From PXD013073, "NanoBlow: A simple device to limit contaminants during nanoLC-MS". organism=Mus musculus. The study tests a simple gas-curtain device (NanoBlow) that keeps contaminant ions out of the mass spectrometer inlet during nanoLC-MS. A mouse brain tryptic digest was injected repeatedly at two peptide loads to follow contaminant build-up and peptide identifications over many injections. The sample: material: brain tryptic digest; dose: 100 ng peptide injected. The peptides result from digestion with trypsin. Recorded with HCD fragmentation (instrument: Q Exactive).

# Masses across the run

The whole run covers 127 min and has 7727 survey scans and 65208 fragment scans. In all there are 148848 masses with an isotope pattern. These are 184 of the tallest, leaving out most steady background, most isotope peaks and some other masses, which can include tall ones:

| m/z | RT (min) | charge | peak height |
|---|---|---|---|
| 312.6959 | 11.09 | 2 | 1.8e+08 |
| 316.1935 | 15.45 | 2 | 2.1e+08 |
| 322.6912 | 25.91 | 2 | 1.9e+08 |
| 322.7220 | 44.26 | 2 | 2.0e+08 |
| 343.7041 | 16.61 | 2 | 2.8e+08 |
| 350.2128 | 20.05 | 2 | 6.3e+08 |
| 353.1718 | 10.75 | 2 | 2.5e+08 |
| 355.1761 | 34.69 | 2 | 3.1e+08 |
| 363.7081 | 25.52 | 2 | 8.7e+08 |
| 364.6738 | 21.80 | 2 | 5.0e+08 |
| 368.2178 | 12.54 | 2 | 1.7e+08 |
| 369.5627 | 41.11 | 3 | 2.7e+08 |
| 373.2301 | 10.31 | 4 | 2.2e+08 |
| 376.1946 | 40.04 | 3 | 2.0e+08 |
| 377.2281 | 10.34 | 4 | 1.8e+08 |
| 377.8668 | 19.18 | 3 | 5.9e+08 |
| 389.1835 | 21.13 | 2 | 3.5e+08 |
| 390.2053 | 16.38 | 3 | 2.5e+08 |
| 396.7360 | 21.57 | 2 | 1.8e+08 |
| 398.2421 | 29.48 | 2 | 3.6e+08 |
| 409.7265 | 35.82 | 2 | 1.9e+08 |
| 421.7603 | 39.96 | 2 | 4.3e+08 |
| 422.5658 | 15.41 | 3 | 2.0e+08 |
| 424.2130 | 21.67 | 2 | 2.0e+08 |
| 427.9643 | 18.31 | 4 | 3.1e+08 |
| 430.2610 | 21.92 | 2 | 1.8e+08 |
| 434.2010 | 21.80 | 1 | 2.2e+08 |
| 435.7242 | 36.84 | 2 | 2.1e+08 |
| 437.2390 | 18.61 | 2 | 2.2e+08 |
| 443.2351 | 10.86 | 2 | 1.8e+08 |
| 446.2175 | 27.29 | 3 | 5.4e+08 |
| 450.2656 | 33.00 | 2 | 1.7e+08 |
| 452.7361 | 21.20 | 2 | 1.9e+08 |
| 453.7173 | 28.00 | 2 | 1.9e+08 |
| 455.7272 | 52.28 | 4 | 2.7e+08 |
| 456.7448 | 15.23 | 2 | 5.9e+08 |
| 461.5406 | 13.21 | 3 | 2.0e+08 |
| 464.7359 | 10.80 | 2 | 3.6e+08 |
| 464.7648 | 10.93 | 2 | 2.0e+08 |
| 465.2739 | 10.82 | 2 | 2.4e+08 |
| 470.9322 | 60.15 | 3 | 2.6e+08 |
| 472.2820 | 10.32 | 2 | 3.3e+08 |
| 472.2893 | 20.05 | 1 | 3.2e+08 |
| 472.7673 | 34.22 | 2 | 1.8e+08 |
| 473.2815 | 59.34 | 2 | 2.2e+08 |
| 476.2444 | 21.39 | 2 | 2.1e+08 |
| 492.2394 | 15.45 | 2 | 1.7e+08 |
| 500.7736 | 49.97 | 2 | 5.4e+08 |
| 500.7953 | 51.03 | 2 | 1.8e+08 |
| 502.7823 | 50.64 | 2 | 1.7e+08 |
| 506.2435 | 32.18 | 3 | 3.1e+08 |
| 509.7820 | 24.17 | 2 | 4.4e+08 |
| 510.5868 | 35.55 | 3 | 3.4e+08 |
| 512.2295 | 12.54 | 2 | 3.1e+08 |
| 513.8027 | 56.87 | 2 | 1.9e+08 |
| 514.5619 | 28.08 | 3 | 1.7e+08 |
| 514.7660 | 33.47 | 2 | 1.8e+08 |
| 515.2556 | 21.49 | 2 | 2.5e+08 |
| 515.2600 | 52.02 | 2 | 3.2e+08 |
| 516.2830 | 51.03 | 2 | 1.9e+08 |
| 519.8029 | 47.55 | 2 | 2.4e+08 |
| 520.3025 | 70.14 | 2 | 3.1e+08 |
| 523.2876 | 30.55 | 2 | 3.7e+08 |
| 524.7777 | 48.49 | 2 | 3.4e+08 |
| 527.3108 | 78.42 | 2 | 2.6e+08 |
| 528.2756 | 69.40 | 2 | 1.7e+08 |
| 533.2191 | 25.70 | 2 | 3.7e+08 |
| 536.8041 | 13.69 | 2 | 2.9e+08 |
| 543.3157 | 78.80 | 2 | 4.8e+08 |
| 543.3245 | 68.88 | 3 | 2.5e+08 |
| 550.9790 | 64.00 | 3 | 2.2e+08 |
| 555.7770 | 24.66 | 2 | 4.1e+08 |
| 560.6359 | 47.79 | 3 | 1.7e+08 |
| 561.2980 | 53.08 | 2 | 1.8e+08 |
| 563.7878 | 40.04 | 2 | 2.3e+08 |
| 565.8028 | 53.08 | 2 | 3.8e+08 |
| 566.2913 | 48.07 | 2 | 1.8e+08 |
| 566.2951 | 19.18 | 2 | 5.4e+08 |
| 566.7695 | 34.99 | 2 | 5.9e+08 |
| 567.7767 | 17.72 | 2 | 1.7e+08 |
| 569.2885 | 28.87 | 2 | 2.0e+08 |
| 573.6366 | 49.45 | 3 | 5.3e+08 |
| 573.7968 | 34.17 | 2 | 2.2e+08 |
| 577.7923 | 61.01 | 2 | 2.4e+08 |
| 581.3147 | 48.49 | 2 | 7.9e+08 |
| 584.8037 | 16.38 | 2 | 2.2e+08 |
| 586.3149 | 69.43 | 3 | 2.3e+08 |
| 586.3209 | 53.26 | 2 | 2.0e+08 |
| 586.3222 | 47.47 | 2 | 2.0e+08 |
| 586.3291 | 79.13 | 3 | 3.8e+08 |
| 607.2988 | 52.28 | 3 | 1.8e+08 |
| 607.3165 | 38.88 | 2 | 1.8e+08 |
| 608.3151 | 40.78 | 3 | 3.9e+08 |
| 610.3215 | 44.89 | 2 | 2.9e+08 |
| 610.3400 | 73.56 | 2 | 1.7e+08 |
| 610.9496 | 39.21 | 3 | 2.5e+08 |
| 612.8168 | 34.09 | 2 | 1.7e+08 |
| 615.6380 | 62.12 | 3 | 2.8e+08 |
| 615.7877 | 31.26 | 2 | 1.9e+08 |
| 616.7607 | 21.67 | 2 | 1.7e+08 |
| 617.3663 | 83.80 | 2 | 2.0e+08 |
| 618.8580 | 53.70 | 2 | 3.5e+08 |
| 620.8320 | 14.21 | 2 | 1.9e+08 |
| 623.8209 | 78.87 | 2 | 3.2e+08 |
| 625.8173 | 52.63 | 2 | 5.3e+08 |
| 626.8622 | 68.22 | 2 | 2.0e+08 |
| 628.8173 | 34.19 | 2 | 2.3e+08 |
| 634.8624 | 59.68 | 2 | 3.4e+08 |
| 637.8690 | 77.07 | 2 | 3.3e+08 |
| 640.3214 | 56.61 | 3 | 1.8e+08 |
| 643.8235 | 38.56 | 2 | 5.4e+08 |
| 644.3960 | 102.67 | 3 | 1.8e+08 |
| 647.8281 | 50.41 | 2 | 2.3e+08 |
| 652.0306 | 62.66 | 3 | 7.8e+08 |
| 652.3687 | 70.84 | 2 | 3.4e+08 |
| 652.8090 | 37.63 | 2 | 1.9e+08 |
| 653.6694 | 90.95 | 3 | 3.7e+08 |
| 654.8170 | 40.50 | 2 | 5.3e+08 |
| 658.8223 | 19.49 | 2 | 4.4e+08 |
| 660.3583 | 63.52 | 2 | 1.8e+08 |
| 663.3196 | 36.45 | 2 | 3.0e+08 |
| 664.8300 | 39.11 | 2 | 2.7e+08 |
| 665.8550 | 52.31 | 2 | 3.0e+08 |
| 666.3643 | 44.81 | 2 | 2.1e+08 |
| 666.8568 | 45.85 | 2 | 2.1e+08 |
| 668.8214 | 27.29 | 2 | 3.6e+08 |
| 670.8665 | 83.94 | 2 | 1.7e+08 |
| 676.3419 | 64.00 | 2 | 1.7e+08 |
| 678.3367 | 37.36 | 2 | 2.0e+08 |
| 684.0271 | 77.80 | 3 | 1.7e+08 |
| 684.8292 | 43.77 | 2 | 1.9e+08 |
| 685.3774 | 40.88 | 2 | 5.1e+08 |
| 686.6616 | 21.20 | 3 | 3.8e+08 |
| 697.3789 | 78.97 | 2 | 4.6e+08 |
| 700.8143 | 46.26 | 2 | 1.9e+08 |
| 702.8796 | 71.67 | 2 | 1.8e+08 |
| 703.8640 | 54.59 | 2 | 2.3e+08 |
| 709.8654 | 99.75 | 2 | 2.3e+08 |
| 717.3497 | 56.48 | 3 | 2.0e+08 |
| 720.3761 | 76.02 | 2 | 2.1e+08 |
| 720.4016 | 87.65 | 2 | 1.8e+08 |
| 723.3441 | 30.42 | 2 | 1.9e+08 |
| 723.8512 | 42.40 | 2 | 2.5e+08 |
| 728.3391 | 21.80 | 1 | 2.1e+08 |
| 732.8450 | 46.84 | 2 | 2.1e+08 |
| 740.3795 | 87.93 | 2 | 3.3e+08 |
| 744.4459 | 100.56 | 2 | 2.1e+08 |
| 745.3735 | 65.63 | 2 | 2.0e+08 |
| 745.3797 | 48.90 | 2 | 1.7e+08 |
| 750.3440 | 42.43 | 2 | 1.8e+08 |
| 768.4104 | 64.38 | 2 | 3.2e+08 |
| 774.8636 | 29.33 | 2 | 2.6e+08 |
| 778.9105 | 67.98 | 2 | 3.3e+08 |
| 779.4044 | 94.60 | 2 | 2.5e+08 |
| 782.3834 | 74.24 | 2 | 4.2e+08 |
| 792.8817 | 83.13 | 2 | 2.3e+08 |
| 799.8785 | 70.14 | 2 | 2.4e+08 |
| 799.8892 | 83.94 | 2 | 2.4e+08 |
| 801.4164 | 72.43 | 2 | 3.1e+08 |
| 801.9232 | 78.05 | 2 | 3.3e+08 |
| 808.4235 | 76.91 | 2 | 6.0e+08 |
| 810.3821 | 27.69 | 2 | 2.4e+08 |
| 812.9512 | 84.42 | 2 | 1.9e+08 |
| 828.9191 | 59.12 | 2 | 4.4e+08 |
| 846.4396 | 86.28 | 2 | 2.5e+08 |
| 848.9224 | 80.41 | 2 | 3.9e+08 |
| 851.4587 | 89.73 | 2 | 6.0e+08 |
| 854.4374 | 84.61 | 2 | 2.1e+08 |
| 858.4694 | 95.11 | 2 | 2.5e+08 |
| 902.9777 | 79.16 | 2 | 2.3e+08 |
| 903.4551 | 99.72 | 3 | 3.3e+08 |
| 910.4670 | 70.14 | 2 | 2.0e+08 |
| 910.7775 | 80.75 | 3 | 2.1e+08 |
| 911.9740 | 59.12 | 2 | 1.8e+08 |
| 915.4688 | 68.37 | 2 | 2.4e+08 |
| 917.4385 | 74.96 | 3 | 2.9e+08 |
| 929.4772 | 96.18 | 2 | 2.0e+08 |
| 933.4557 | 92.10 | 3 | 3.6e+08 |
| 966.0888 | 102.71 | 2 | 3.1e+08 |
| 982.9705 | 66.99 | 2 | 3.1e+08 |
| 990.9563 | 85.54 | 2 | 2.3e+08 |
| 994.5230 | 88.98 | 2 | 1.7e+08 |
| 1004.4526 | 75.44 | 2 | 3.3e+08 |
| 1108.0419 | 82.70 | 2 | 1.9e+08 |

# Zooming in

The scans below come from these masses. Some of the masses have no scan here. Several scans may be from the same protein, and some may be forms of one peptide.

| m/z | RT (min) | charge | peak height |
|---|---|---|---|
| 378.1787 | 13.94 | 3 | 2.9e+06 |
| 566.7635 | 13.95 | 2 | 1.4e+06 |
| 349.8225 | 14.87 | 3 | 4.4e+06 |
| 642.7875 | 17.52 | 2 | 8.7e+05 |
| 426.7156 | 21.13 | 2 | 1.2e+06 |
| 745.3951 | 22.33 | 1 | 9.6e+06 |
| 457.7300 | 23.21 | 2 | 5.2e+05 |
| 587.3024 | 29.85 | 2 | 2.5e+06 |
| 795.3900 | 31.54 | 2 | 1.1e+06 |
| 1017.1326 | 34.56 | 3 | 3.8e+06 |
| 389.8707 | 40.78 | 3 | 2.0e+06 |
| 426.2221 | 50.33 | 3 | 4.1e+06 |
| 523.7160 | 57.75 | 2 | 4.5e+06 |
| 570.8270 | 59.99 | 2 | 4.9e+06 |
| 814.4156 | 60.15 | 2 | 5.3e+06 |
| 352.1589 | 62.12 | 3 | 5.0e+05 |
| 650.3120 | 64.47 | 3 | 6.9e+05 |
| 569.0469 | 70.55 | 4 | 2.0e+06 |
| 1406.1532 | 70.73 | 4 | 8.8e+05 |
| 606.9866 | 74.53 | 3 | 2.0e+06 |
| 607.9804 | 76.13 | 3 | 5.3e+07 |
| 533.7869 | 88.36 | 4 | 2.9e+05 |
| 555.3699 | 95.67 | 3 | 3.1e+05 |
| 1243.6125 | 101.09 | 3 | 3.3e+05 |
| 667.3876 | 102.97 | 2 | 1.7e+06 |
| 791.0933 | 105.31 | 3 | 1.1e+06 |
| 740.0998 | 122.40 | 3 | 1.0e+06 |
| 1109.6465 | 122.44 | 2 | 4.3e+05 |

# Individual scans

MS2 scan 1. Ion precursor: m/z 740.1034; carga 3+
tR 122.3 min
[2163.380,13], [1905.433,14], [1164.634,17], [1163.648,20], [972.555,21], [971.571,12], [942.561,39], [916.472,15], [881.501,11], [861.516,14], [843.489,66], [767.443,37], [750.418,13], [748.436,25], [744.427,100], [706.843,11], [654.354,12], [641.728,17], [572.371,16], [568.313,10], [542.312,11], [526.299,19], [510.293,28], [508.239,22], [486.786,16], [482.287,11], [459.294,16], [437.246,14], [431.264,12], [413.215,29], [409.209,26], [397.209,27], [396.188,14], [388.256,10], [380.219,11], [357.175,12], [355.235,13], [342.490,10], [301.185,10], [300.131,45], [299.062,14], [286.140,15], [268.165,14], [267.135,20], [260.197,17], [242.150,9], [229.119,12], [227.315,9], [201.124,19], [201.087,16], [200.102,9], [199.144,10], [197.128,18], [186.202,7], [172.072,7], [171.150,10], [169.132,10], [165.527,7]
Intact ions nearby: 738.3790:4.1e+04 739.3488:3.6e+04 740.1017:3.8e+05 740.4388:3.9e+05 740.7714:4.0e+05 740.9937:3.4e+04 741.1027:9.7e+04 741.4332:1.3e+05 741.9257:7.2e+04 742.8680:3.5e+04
Matched peaks: y2 260.197 | y3 388.256 | y4 459.294 | y7 744.427 | y8 843.489 | y9 942.561 | b2 172.072 | b3 300.131 | b4 413.215 | b5 526.299 | b6 654.354 | b7 767.443 | b11 1163.648 | b4-NH3 396.188 | b7-NH3 750.418 | internal PV-CO 169.132 | internal VV-CO 171.150 | internal PV 197.128 | internal VV 199.144 | internal AQ 200.102 | internal AE 201.087 | internal DI-CO 201.124 | internal DI 229.119 | internal QL 242.150 | internal PVA 268.165 | internal GDI 286.140 | internal QLI 355.235 | internal GDIA 357.175 | internal PVAE 397.209 | internal PVAEI 510.293
Top hit: NGQLIQLPVAEIVVGDIAQIK - high, 99%

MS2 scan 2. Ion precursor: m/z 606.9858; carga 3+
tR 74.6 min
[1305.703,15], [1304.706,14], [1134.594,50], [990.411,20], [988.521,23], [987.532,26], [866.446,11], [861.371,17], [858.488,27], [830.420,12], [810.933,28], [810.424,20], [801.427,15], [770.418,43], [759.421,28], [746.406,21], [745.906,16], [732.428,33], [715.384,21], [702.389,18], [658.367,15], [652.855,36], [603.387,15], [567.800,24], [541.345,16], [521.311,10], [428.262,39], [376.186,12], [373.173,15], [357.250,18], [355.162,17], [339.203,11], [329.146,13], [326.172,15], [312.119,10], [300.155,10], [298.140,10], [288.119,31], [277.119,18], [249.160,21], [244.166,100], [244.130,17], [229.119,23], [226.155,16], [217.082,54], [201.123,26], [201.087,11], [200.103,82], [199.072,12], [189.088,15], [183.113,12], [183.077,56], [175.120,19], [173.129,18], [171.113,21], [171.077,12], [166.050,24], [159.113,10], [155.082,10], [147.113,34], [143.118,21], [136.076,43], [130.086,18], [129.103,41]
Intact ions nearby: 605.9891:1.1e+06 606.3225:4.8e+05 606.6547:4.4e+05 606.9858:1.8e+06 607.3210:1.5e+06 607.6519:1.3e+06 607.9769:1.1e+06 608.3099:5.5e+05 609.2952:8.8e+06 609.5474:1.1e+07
Matched peaks: y1 147.113 | y4 521.311 | y5 658.367 | y6 759.421 | y7 858.488 | y8 987.532 | y9 1134.594 | y9++ 567.800 | y11 1304.706 | y11++ 652.855 | y12++ 702.389 | y13++ 745.906 | y14++ 810.424 | b2 200.103 | b3 329.146 | y1-H2O 129.103 | y1-NH3 130.086 | y14-H2O++ 801.427 | b2-NH3 183.077 | b3-NH3 312.119 | internal SVG 244.130 | internal ESVG 373.173 | internal FEV 376.186 | y13++ iso1 746.406 | y11 iso1 1305.703
Top hit: AQESVGIFEVTHQFVK - high, 99%

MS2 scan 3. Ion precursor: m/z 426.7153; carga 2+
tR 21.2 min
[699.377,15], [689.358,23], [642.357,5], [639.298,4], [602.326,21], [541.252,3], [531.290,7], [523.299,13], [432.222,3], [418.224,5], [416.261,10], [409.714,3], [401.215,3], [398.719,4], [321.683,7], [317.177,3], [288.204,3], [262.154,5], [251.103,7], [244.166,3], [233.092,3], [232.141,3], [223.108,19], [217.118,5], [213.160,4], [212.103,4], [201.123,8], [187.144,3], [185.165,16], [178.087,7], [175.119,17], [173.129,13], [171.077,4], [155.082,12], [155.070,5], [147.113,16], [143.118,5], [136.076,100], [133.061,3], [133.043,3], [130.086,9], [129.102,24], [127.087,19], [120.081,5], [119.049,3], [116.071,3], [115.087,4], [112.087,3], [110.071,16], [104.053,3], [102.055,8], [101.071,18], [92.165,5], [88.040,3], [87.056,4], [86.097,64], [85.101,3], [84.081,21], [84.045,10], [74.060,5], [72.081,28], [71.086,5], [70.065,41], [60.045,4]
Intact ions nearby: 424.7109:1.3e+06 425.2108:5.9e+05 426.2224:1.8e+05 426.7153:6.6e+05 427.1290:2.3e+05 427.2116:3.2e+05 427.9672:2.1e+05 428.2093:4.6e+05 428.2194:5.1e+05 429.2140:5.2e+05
Matched peaks: y1 175.119 | y2 288.204 | y3 416.261 | y4 531.290 | y5 602.326 | y6 689.358 | b2 251.103 | b2-H2O 233.092 | a2 223.108 | immonium S 60.045 | immonium Q-NH3 84.045 | immonium L/I 86.097 | immonium D 88.040 | immonium Q 101.071 | immonium R-NH3 112.087 | immonium Y 136.076
Top hit: YSADQIR - high, 99%

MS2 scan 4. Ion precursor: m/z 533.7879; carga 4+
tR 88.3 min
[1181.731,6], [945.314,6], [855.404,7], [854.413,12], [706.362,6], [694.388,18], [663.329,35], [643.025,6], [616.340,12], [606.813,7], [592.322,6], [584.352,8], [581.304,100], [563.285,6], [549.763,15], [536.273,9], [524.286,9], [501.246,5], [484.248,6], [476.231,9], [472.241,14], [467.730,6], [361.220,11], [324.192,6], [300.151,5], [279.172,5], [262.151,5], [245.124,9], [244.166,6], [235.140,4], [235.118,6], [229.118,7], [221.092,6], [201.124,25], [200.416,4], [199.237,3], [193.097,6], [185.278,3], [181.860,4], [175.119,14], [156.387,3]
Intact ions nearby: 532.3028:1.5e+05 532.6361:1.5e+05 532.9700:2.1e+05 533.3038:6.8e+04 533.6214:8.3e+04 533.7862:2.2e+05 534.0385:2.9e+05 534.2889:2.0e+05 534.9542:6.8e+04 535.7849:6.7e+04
Matched peaks: y1 175.119 | y2 262.151 | y3 361.220 | y4 524.286 | y5 581.304 | y6 694.388 | b2 229.118 | b4 472.241 | b9++ 476.231 | b10++ 549.763 | b12++ 663.329 | y2-NH3 245.124 | a2 201.124 | internal GY-CO 193.097 | internal GY 221.092 | internal PH 235.118
Top hit: DLKDPHSSAFLNLIGYVSR - high, 99%

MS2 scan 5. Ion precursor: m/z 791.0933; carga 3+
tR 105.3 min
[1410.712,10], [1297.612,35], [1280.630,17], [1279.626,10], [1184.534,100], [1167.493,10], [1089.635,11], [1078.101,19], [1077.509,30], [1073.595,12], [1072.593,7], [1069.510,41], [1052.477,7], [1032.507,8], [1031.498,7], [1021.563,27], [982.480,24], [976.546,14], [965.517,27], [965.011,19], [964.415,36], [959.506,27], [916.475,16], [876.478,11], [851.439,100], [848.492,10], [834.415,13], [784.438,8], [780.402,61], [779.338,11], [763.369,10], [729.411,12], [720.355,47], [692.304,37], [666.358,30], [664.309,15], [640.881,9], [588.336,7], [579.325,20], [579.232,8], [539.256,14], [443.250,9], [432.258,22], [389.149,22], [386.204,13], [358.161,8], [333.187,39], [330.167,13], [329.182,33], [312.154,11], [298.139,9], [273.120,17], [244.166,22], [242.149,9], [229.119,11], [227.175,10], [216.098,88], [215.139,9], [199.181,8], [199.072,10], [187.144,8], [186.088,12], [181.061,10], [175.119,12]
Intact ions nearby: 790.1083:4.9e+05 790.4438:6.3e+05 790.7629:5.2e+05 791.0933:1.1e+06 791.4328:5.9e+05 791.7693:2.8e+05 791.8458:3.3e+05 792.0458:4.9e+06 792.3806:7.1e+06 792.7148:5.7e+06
Matched peaks: y5++ 312.154 | y6 720.355 | y8 916.475 | y9 1031.498 | y17++ 965.011 | y18++ 1021.563 | y19++ 1078.101 | b2 216.098 | b3 329.182 | b2-NH3 199.072 | internal ITD 330.167 | internal LITD 443.250 | y17++ iso1 965.517 | y9 iso1 1032.507
Top hit: SQLITDIIDIVKDPVPPSEYK isolated at M+1 - medium, 80%

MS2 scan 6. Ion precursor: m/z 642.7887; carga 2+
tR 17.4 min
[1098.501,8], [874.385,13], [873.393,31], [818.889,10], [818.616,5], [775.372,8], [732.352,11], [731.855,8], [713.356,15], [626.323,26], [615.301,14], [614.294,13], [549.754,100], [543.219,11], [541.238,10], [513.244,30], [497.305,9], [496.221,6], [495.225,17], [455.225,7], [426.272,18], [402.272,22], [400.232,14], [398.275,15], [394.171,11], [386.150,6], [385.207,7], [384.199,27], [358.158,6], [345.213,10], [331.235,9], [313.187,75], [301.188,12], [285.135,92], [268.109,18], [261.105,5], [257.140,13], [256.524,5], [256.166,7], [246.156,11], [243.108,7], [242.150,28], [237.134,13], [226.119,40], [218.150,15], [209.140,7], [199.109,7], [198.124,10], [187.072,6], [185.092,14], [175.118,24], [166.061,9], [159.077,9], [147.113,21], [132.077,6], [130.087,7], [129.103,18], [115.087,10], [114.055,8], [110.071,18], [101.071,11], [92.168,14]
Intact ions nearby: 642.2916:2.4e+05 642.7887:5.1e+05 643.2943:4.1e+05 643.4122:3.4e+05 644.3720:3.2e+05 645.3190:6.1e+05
Matched peaks: y1 175.118 | y2 246.156 | y4 400.232 | y6 626.323 | y7 713.356 | y8 873.393 | y10 1098.501 | y10++ 549.754 | b2 187.072 | y10-NH3++ 541.238 | b4-H2O 394.171 | a2 159.077 | internal GPA 226.119 | internal PQC[+57.0215] 386.150 | immonium Q 101.071
Top hit: GEPQC[+57.0215]SPEGPAR - high, 99%

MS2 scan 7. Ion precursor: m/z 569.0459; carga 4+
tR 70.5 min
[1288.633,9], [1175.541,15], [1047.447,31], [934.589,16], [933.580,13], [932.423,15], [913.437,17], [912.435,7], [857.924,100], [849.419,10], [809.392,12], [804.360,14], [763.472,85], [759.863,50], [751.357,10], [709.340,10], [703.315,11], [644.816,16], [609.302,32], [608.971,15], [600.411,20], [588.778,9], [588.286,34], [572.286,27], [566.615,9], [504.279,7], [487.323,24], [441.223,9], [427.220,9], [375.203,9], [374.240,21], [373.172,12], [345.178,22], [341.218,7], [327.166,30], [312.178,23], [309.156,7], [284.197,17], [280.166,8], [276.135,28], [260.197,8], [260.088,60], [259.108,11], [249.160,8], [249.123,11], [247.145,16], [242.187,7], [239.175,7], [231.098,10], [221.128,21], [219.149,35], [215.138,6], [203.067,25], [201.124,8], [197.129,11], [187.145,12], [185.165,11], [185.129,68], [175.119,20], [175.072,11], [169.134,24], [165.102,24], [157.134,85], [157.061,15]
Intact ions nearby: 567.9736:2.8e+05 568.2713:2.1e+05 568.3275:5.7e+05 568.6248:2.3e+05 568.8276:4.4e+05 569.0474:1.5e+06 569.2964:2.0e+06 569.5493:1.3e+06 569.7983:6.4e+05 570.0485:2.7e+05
Matched peaks: y1 175.119 | y2 312.178 | y3 441.223 | y4 588.286 | y5 703.315 | y6 804.360 | y7 932.423 | y8 1047.447 | y9 1175.541 | y10 1288.633 | y10++ 644.816 | y11++ 709.340 | y12++ 759.863 | y13++ 809.392 | y14++ 857.924 | y14+++ 572.286 | b2 185.129 | b3 284.197 | y12-NH3++ 751.357 | y14-NH3++ 849.419 | y15-NH3++ 913.437 | a2 157.134 | internal PV-CO 169.134 | internal PV 197.129 | internal VT 201.124 | internal VF-CO 219.149 | internal TE 231.098 | internal LK 242.187 | internal VF 247.145 | internal FQ 276.135 | internal VFQ 375.203 | internal PVTE 427.220
Top hit: ALVFQPVTELKDQTDFEHR - high, 99%
Likely interfering peptide: SDGIYIINLK/2 at m/z 568.32, with b2 203.067 | b3 260.088 | y2 260.197 | b4 373.172 | y3 374.240 | y4 487.323 | y5 600.411 | y6 763.472 | y8 933.580

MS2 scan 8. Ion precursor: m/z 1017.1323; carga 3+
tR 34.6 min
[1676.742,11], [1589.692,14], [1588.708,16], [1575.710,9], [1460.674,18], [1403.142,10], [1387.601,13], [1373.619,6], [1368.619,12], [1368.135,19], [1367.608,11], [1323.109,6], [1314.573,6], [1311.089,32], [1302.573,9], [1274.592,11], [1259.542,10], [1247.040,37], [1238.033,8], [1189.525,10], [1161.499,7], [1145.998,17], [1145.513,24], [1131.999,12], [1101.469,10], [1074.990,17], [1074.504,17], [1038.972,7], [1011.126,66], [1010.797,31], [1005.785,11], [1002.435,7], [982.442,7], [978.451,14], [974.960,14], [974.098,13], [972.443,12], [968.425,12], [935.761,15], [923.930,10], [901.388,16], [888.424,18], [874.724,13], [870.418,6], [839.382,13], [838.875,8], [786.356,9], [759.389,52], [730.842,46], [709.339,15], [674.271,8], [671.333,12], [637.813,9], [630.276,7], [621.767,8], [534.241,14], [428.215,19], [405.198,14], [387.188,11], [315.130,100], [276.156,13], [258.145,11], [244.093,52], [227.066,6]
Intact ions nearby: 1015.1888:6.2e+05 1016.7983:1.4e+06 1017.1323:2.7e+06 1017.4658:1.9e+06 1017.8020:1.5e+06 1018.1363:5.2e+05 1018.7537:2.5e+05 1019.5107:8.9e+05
Matched peaks: no ion series assigned
Top hit: none found

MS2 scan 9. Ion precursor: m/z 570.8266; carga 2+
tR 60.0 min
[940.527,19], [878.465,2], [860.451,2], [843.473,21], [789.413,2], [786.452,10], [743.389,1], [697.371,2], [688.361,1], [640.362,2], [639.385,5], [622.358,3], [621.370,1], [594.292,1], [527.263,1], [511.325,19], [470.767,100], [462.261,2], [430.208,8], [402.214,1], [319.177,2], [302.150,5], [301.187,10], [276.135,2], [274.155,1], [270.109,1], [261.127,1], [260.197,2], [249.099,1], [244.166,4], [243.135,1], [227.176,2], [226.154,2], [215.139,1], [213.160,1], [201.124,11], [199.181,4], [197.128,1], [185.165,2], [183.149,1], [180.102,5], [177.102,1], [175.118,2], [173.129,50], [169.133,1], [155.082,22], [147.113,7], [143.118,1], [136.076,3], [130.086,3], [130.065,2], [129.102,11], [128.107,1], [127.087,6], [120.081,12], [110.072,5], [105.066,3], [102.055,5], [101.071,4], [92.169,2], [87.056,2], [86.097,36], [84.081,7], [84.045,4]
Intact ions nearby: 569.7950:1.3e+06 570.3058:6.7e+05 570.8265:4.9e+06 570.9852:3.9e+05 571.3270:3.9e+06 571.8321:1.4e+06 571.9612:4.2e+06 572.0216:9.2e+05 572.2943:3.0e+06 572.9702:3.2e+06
Matched peaks: y1 147.113 | y2 244.166 | y3 301.187 | y5 511.325 | y6 639.385 | y7 786.452 | y8 843.473 | y9 940.527 | y9++ 470.767 | b2 201.124 | y1-H2O 129.102 | y1-NH3 130.086 | y2-H2O 226.154 | y6-NH3 622.358 | a2 173.129 | internal PG-CO 127.087 | internal PG 155.082 | internal FQ 276.135 | internal PGF 302.150 | internal PGFQ 430.208 | internal PGFQP 527.263 | immonium Q-NH3 84.045 | immonium K-NH3 84.081 | immonium L/I 86.097 | immonium Q 101.071 | immonium F 120.081
Top hit: SLPGFQPIGPK - high, 99%

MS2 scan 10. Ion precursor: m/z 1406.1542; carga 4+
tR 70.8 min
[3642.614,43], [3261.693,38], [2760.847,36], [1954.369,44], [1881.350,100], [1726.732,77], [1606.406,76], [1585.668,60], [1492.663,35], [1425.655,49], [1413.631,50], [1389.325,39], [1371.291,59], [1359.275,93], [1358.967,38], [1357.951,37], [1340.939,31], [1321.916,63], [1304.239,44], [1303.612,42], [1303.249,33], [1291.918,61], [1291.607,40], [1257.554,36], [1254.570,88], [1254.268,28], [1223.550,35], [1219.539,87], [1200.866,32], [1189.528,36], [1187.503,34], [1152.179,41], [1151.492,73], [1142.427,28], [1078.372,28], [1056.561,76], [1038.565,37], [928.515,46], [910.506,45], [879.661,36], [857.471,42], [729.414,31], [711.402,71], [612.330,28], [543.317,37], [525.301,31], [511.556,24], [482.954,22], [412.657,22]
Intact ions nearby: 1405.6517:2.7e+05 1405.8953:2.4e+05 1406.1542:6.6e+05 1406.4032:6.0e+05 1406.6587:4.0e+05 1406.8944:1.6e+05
Matched peaks: no ion series assigned
Top hit: none found

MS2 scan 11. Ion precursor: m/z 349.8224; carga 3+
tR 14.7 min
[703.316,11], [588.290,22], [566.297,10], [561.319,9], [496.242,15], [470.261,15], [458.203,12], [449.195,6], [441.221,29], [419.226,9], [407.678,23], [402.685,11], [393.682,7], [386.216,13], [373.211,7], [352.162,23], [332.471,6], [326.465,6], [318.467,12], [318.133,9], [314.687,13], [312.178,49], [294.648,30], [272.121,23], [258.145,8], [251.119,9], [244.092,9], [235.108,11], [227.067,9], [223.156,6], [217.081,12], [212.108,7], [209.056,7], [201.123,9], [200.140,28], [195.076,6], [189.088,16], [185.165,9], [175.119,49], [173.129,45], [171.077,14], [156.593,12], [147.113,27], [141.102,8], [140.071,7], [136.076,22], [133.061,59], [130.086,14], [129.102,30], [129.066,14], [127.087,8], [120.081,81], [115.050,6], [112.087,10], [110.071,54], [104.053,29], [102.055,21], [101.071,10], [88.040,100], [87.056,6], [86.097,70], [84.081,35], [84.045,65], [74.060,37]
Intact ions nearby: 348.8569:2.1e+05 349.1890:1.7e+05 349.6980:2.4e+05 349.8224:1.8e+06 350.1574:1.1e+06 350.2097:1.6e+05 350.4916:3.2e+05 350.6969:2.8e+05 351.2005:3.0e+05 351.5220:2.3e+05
Compared with scan 7, the neutral mass is about 1225.71 Da lighter. Recurring here: scan 7's y1, y2, y3, y4 and y5.
Matched peaks: y1 175.119 | y2 312.178 | y2++ 156.593 | y3 441.221 | y4 588.290 | y4++ 294.648 | y5 703.316 | y5++ 352.162 | y6++ 402.685 | b2 244.092 | y3-H2O++ 212.108 | y6-H2O++ 393.682 | y7-NH3++ 458.203 | b2-NH3 227.067 | a1 88.040 | immonium T 74.060 | immonium E-H2O 84.045 | immonium Q 101.071 | immonium E 102.055 | immonium H 110.071 | immonium R-NH3 112.087 | immonium F 120.081
Top hit: DQTDFEHR - high, 99%

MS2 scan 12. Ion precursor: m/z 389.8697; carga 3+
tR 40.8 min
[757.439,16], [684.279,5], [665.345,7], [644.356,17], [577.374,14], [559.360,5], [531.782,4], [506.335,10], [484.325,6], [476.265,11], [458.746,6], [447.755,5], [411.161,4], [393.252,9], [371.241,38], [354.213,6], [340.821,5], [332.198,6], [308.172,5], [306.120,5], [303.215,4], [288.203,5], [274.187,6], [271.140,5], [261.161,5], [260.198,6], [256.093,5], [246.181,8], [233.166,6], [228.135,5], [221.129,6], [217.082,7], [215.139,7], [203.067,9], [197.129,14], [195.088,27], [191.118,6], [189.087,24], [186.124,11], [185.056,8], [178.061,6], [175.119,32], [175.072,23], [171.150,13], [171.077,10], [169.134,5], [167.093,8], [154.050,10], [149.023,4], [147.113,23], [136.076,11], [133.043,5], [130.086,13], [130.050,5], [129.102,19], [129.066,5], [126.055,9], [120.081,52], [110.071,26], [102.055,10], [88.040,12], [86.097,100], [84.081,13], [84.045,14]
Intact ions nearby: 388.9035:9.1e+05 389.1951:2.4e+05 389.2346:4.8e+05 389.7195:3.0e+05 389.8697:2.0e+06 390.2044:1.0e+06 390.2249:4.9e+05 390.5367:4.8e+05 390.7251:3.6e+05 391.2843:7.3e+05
Matched peaks: y1 175.119 | y2 274.187 | y3 371.241 | y3++ 186.124 | y4 484.325 | y5 644.356 | y6 757.439 | y7++ 447.755 | y8++ 476.265 | b2 217.082 | b4 411.161 | b6 684.279 | y3-NH3 354.213 | y9-H2O++ 531.782 | b3-H2O 256.093 | a2 189.087 | internal GH-CO 167.093 | internal PV-CO 169.134 | internal GH 195.088 | internal PV 197.129 | internal GHL 308.172 | immonium E-H2O 84.045 | immonium L/I 86.097 | immonium E 102.055 | immonium H 110.071 | immonium C(cam) 133.043
Top hit: SEGHLC[+57.0215]LPVR - high, 99%

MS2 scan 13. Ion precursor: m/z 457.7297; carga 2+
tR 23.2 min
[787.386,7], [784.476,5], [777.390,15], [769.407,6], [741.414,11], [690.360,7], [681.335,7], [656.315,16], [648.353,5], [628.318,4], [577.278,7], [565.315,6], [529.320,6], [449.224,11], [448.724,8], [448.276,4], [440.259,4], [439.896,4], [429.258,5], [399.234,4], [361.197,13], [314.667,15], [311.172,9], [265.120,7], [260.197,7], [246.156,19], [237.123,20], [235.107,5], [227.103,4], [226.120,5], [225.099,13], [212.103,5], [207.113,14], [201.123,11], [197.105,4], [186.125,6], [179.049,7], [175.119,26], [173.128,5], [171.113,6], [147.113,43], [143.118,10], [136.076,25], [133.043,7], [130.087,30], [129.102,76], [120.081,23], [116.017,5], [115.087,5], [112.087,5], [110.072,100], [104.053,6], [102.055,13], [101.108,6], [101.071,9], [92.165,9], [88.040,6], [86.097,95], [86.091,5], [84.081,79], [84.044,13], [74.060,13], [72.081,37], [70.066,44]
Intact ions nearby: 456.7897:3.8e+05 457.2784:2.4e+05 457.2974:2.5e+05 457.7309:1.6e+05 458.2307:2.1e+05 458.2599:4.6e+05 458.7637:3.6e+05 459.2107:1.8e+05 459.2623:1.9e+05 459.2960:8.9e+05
Matched peaks: y1 175.119 | y2 361.197 | y4 577.278 | y5 690.360 | y6 777.390 | b2 225.099 | a2 197.105 | prec-H2O++ 448.724 | immonium E-H2O 84.044 | immonium L/I 86.097 | immonium E 102.055 | immonium H 110.072 | immonium R-NH3 112.087
Top hit: HSISEWR - high, 98%

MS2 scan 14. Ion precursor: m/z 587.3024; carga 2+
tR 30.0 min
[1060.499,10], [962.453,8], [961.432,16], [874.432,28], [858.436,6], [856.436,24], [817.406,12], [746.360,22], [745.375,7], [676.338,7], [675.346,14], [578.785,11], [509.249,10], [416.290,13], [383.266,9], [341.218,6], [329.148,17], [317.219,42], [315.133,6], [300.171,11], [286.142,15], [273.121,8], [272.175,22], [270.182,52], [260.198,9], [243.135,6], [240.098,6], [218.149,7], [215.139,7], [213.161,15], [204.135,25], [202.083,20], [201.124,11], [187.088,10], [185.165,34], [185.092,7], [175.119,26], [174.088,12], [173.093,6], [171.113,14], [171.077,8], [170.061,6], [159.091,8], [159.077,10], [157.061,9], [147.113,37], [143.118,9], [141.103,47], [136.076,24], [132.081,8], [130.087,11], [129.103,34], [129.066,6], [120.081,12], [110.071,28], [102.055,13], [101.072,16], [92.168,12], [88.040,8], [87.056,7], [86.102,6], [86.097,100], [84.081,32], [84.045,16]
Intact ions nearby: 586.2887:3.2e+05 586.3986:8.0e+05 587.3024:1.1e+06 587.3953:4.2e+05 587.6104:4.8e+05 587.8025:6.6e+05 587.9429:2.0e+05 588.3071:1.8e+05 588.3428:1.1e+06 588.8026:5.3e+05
Matched peaks: y1 147.113 | y2 218.149 | y7 745.375 | y8 874.432 | y9 1060.499 | b2 300.171 | y1-H2O 129.103 | y1-NH3 130.087 | y2-NH3 201.124 | a2 272.175 | prec-NH3++ 578.785 | immonium E-H2O 84.045 | immonium K-NH3 84.081 | immonium L/I 86.097 | immonium Q 101.072 | immonium E 102.055 | immonium W 159.091
Top hit: LWEEQQAAAK - high, 99%

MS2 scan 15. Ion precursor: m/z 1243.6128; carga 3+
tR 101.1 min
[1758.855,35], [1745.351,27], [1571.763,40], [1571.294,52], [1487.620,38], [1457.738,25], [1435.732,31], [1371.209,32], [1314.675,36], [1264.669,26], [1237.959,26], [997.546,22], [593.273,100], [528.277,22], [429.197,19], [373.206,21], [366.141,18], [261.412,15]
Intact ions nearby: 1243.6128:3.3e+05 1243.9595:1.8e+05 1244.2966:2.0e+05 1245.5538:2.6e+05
Matched peaks: y9++ 528.277 | y23++ 1314.675 | y24++ 1371.209 | y28++ 1571.294 | b16 1758.855 | prec-NH3+++ 1237.959
Top hit: LQSQMSGQQLVEQSN[+0.9840]VVLSTLWESHVTQSQVEK - very low, 35%; LQSQMSGQQLVEQ[+0.9840]SNVVLSTLWESHVTQSQVEK - very low, 15%
The site of the modification is ambiguous.

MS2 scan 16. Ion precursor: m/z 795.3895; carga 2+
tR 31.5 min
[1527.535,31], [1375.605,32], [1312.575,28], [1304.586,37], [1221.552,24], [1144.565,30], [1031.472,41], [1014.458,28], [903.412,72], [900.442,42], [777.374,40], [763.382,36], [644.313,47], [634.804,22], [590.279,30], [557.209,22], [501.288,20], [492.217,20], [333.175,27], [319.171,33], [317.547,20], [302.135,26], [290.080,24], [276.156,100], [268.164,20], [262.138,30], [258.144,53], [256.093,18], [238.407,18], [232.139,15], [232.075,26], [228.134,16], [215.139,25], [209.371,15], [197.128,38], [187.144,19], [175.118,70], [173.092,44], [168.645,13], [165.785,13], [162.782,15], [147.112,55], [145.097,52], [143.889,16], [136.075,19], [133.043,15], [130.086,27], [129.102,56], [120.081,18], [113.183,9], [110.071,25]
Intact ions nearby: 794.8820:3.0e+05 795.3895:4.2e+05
Matched peaks: y1 147.112 | y2 262.138 | y3 333.175 | y6 590.279 | y9 903.412 | y10 1031.472 | y11 1144.565 | y12 1304.586 | y13 1375.605 | b2 215.139 | y1-H2O 129.102 | y1-NH3 130.086 | y10-NH3 1014.458 | b2-H2O 197.128 | b3-H2O 268.164 | a2 187.144 | immonium C(cam) 133.043
Top hit: LTAC[+57.0215]LQGQQGAEADK - high, 99%

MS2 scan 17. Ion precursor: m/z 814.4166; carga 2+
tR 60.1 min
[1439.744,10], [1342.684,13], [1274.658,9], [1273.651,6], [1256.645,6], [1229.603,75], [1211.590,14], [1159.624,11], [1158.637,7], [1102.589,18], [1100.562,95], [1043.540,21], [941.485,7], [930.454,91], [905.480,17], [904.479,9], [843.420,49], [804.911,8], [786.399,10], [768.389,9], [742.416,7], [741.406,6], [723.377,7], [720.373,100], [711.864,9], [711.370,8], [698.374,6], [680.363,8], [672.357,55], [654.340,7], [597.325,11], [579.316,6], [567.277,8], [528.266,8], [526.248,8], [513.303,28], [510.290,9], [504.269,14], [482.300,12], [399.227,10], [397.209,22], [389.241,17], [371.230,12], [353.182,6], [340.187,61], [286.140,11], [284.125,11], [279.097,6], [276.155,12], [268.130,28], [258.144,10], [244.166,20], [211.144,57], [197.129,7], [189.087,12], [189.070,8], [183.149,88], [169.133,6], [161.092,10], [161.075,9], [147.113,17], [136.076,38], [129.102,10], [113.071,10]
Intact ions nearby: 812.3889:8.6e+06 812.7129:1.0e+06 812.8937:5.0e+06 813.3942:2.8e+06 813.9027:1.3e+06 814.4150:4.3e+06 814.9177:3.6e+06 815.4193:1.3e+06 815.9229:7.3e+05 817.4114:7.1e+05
Matched peaks: y1 147.113 | y2 276.155 | y3 389.241 | y4 504.269 | y6 672.357 | y7 786.399 | y8 843.420 | y9 930.454 | y10 1043.540 | y11 1100.562 | y12 1229.603 | y13 1342.684 | y14 1439.744 | y14++ 720.373 | b2 189.087 | b3 286.140 | b4 399.227 | b5 528.266 | b7 698.374 | y1-H2O 129.102 | y3-H2O 371.230 | y6-H2O 654.340 | y7-H2O 768.389 | y12-H2O 1211.590 | y14-H2O++ 711.370 | y14-NH3++ 711.864 | b3-H2O 268.130 | b6-H2O 567.277 | b7-H2O 680.363 | a2 161.092 | a3 258.144 | internal PI-CO 183.149 | internal PI 211.144 | internal PAD 284.125 | internal PIE 340.187 | internal PIEG 397.209 | internal PIEGL 510.290 | internal PADLE 526.248 | internal PIEGLS 597.325
Top hit: TSPIEGLSGNPADLEK - high, 99%

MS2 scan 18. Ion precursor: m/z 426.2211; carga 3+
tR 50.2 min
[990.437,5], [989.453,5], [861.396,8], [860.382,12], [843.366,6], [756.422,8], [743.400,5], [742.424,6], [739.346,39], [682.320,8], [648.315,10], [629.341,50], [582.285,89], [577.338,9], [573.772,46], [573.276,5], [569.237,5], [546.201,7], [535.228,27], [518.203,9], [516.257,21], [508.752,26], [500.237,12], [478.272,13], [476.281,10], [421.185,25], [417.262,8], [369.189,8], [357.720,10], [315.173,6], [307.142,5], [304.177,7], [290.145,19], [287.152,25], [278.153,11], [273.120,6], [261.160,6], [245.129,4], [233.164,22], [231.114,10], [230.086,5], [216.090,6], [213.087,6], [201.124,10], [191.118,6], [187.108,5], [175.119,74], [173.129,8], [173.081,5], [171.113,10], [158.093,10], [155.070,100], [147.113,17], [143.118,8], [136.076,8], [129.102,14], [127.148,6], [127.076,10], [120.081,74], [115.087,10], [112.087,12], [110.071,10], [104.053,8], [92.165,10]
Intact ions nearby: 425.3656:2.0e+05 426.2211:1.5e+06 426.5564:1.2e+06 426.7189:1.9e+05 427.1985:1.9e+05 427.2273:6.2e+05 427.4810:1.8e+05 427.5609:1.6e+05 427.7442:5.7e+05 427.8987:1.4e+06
Matched peaks: y1 175.119 | y2 290.145 | y3 421.185 | y4 535.228 | y5 648.315 | y8++ 508.752 | y9++ 582.285 | b2 261.160 | b3 417.262 | b5 629.341 | b5++ 315.173 | b6 742.424 | y1-NH3 158.093 | y2-NH3 273.120 | y4-NH3 518.203 | y7-NH3 843.366 | y8-NH3++ 500.237 | y9-H2O++ 573.276 | y9-NH3++ 573.772 | a2 233.164 | internal PD 213.087 | internal FR 304.177 | internal RPD 369.189 | internal FRPD 516.257 | immonium M 104.053 | immonium R-NH3 112.087 | immonium F 120.081
Top hit: LFRPDLNMDR - high, 99%

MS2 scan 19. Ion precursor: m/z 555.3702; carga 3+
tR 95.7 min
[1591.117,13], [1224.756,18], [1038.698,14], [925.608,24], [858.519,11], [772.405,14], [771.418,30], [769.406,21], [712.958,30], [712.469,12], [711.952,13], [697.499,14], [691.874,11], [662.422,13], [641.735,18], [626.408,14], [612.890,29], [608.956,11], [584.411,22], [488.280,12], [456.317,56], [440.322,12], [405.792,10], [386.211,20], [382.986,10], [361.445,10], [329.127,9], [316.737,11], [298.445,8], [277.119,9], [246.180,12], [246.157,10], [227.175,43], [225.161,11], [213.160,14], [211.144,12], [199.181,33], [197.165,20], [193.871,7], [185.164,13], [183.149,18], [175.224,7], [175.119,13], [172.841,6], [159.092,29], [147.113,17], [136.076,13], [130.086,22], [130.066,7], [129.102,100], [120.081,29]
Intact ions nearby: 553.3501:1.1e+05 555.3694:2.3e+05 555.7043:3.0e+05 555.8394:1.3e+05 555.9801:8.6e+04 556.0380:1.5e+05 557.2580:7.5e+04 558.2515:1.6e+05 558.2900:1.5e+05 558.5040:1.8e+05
Matched peaks: y1 147.113 | y2 246.180 | y4 456.317 | y5 584.411 | y6 697.499 | y7++ 405.792 | y8 925.608 | y9 1038.698 | y10 1224.756 | y10++ 612.890 | y11++ 662.422 | y12++ 711.952 | b4 440.322 | b5 626.408 | y1-H2O 129.102 | y1-NH3 130.086 | b2-NH3 225.161 | immonium W 159.092
Top hit: KIVVWLDLLKPIVK - high, 99%

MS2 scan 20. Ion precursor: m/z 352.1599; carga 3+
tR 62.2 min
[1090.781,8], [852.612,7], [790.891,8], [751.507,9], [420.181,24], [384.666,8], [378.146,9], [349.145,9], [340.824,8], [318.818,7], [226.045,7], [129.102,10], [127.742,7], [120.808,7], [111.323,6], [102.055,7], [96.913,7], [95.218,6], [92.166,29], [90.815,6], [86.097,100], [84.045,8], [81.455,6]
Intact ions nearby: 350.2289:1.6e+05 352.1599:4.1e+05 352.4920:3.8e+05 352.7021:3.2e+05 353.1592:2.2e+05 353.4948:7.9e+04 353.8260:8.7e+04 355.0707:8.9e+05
Matched peaks: no ion series assigned
Top hit: unassigned

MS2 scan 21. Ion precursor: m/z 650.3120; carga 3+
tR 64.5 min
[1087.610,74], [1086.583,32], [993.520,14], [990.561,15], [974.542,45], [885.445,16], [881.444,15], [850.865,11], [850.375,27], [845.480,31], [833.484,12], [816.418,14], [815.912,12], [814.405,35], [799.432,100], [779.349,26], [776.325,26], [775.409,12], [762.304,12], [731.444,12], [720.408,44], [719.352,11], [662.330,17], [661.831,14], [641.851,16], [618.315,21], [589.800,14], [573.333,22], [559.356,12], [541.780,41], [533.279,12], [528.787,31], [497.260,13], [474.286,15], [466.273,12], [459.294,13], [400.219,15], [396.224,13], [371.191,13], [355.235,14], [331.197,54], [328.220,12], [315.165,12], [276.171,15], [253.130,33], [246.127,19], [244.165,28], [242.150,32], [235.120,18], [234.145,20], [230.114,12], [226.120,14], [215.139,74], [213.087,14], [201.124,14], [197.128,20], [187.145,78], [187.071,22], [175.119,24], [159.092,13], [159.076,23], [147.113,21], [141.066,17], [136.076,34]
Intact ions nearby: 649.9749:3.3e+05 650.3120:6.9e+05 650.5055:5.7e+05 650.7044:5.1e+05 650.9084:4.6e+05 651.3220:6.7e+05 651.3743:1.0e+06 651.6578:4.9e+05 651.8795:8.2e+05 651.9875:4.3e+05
Matched peaks: y1 147.113 | y2 234.145 | y3 331.197 | y4 459.294 | y5 573.333 | y6 720.408 | y7 833.484 | y8 993.520 | y8++ 497.260 | y11++ 589.800 | y12++ 618.315 | y13++ 661.831 | y13++ iso1 662.330
Top hit: HDFLNSGGGAC[+57.0215]LFNKPSK - high, 99%

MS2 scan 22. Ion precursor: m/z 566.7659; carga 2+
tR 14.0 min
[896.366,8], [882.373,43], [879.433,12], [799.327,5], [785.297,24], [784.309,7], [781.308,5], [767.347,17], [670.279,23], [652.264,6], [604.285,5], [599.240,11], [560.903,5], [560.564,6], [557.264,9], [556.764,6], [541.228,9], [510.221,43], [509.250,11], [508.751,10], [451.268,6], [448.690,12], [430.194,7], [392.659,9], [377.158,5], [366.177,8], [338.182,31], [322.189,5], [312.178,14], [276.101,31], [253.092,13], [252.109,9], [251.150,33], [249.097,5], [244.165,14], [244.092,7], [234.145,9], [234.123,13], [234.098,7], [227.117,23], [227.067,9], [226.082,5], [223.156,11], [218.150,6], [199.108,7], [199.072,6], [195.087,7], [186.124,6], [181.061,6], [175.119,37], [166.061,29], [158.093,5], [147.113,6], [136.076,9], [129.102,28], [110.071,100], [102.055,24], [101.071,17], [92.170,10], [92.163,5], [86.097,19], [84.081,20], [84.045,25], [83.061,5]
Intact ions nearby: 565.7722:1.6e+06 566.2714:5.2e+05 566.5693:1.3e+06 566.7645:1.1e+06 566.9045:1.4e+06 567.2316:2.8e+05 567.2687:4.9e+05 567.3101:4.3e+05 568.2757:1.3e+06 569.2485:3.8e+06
Matched peaks: y1 175.119 | y2 312.178 | y4 604.285 | y5 767.347 | y6 882.373 | y7++ 510.221 | b2 251.150 | b3 366.177 | y1-NH3 158.093 | a2 223.156 | a3 338.182 | internal HD 253.092 | immonium E-H2O 84.045 | immonium L/I 86.097 | immonium E 102.055 | immonium H 110.071 | immonium Y 136.076
Top hit: IHDYYEHR - high, 99%

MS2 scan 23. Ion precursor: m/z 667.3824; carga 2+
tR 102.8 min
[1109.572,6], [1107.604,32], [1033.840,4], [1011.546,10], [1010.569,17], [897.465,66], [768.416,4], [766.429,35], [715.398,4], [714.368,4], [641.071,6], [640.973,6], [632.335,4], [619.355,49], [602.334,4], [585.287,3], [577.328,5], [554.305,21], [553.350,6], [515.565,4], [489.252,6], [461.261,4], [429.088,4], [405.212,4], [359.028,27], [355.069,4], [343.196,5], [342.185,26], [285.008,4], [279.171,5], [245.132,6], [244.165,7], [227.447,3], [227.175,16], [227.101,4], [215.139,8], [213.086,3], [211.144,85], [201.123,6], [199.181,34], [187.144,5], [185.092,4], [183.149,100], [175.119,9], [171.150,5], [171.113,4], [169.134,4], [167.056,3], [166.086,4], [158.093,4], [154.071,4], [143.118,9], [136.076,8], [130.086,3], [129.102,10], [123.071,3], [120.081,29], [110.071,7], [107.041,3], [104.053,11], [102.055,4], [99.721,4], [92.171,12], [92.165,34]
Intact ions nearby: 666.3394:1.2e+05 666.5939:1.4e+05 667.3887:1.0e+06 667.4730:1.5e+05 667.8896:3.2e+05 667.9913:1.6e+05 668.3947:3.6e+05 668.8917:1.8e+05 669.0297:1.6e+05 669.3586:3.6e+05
Matched peaks: y1 175.119 | y5 619.355 | y6 766.429 | y7 897.465 | y9 1107.604 | y9++ 554.305 | b2 227.175 | y1-NH3 158.093 | y5-NH3 602.334 | a2 199.181 | internal PIM 342.185 | internal PIMF 489.252 | immonium M 104.053 | immonium F 120.081 | immonium Y 136.076
Top hit: ILPIMFPALYR - fairly high, 90%

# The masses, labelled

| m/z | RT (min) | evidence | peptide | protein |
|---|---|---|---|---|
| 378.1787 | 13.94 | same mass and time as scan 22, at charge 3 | IHDYYEHR | Hcn2 (or a close relative) |
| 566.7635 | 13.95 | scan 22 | IHDYYEHR | Hcn2 (or a close relative) |
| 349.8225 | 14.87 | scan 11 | DQTDFEHR | Pfkm |
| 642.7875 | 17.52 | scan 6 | GEPQC[+57.0215]SPEGPAR | Hcn2 |
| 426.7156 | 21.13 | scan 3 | YSADQIR | Ube3a |
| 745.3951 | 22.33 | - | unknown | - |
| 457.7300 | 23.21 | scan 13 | HSISEWR | Pitpnm2 |
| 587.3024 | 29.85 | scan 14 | LWEEQQAAAK | Prkcsh |
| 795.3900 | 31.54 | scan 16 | LTAC[+57.0215]LQGQQGAEADK | Arhgap44 |
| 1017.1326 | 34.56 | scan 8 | unknown | - |
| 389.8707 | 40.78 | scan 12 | SEGHLC[+57.0215]LPVR | Nadk2 |
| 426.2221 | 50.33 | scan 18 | LFRPDLNMDR | Bcat1 |
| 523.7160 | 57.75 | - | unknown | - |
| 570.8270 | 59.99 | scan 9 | SLPGFQPIGPK | Pcp2 |
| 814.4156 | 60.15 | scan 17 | TSPIEGLSGNPADLEK | Atp2b4 |
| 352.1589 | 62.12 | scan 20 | unknown | - |
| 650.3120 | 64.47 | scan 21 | HDFLNSGGGAC[+57.0215]LFNKPSK | Adam22 |
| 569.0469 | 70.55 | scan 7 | ALVFQPVTELKDQTDFEHR | Pfkm |
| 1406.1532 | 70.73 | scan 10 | unknown | - |
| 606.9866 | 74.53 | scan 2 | AQESVGIFEVTHQFVK | Czib |
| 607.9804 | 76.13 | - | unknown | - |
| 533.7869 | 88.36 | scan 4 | DLKDPHSSAFLNLIGYVSR | Blvra |
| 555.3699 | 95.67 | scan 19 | KIVVWLDLLKPIVK | Farp1 |
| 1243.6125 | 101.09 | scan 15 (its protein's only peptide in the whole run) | LQSQMSGQQLVEQSN[+0.9840]VVLSTLWESHVTQSQVEK (only a guess) | Coasy, if the peptide is right (rests on one peptide) |
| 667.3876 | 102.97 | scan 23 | ILPIMFPALYR | Ppp2r5d |
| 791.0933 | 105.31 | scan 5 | SQLITDIIDIVKDPVPPSEYK isolated at M+1 (uncertain) | Pitpnm2, if the peptide is right |
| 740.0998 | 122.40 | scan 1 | NGQLIQLPVAEIVVGDIAQIK | Atp2b4 |
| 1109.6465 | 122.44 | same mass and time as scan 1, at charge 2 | NGQLIQLPVAEIVVGDIAQIK | Atp2b4 |

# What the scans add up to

- Scans 1 and 17: 2 peptides of Plasma membrane calcium-transporting ATPase 4 (Atp2b4, Q6Q477). These scans cover residues 60-75 and 195-215 of its 1205 residues.
- Scans 6 and 22: 2 peptides of Potassium/sodium hyperpolarization-activated cyclic nucleotide-gated channel 2 (Hcn2, O88703). These scans cover residues 85-96 and 473-480 of its 863 residues. 1 of the peptides could also come from a close relative.
- Scans 7 and 11: 2 peptides of ATP-dependent 6-phosphofructokinase, muscle type (Pfkm, P47857). These scans cover residues 717-735 of its 780 residues.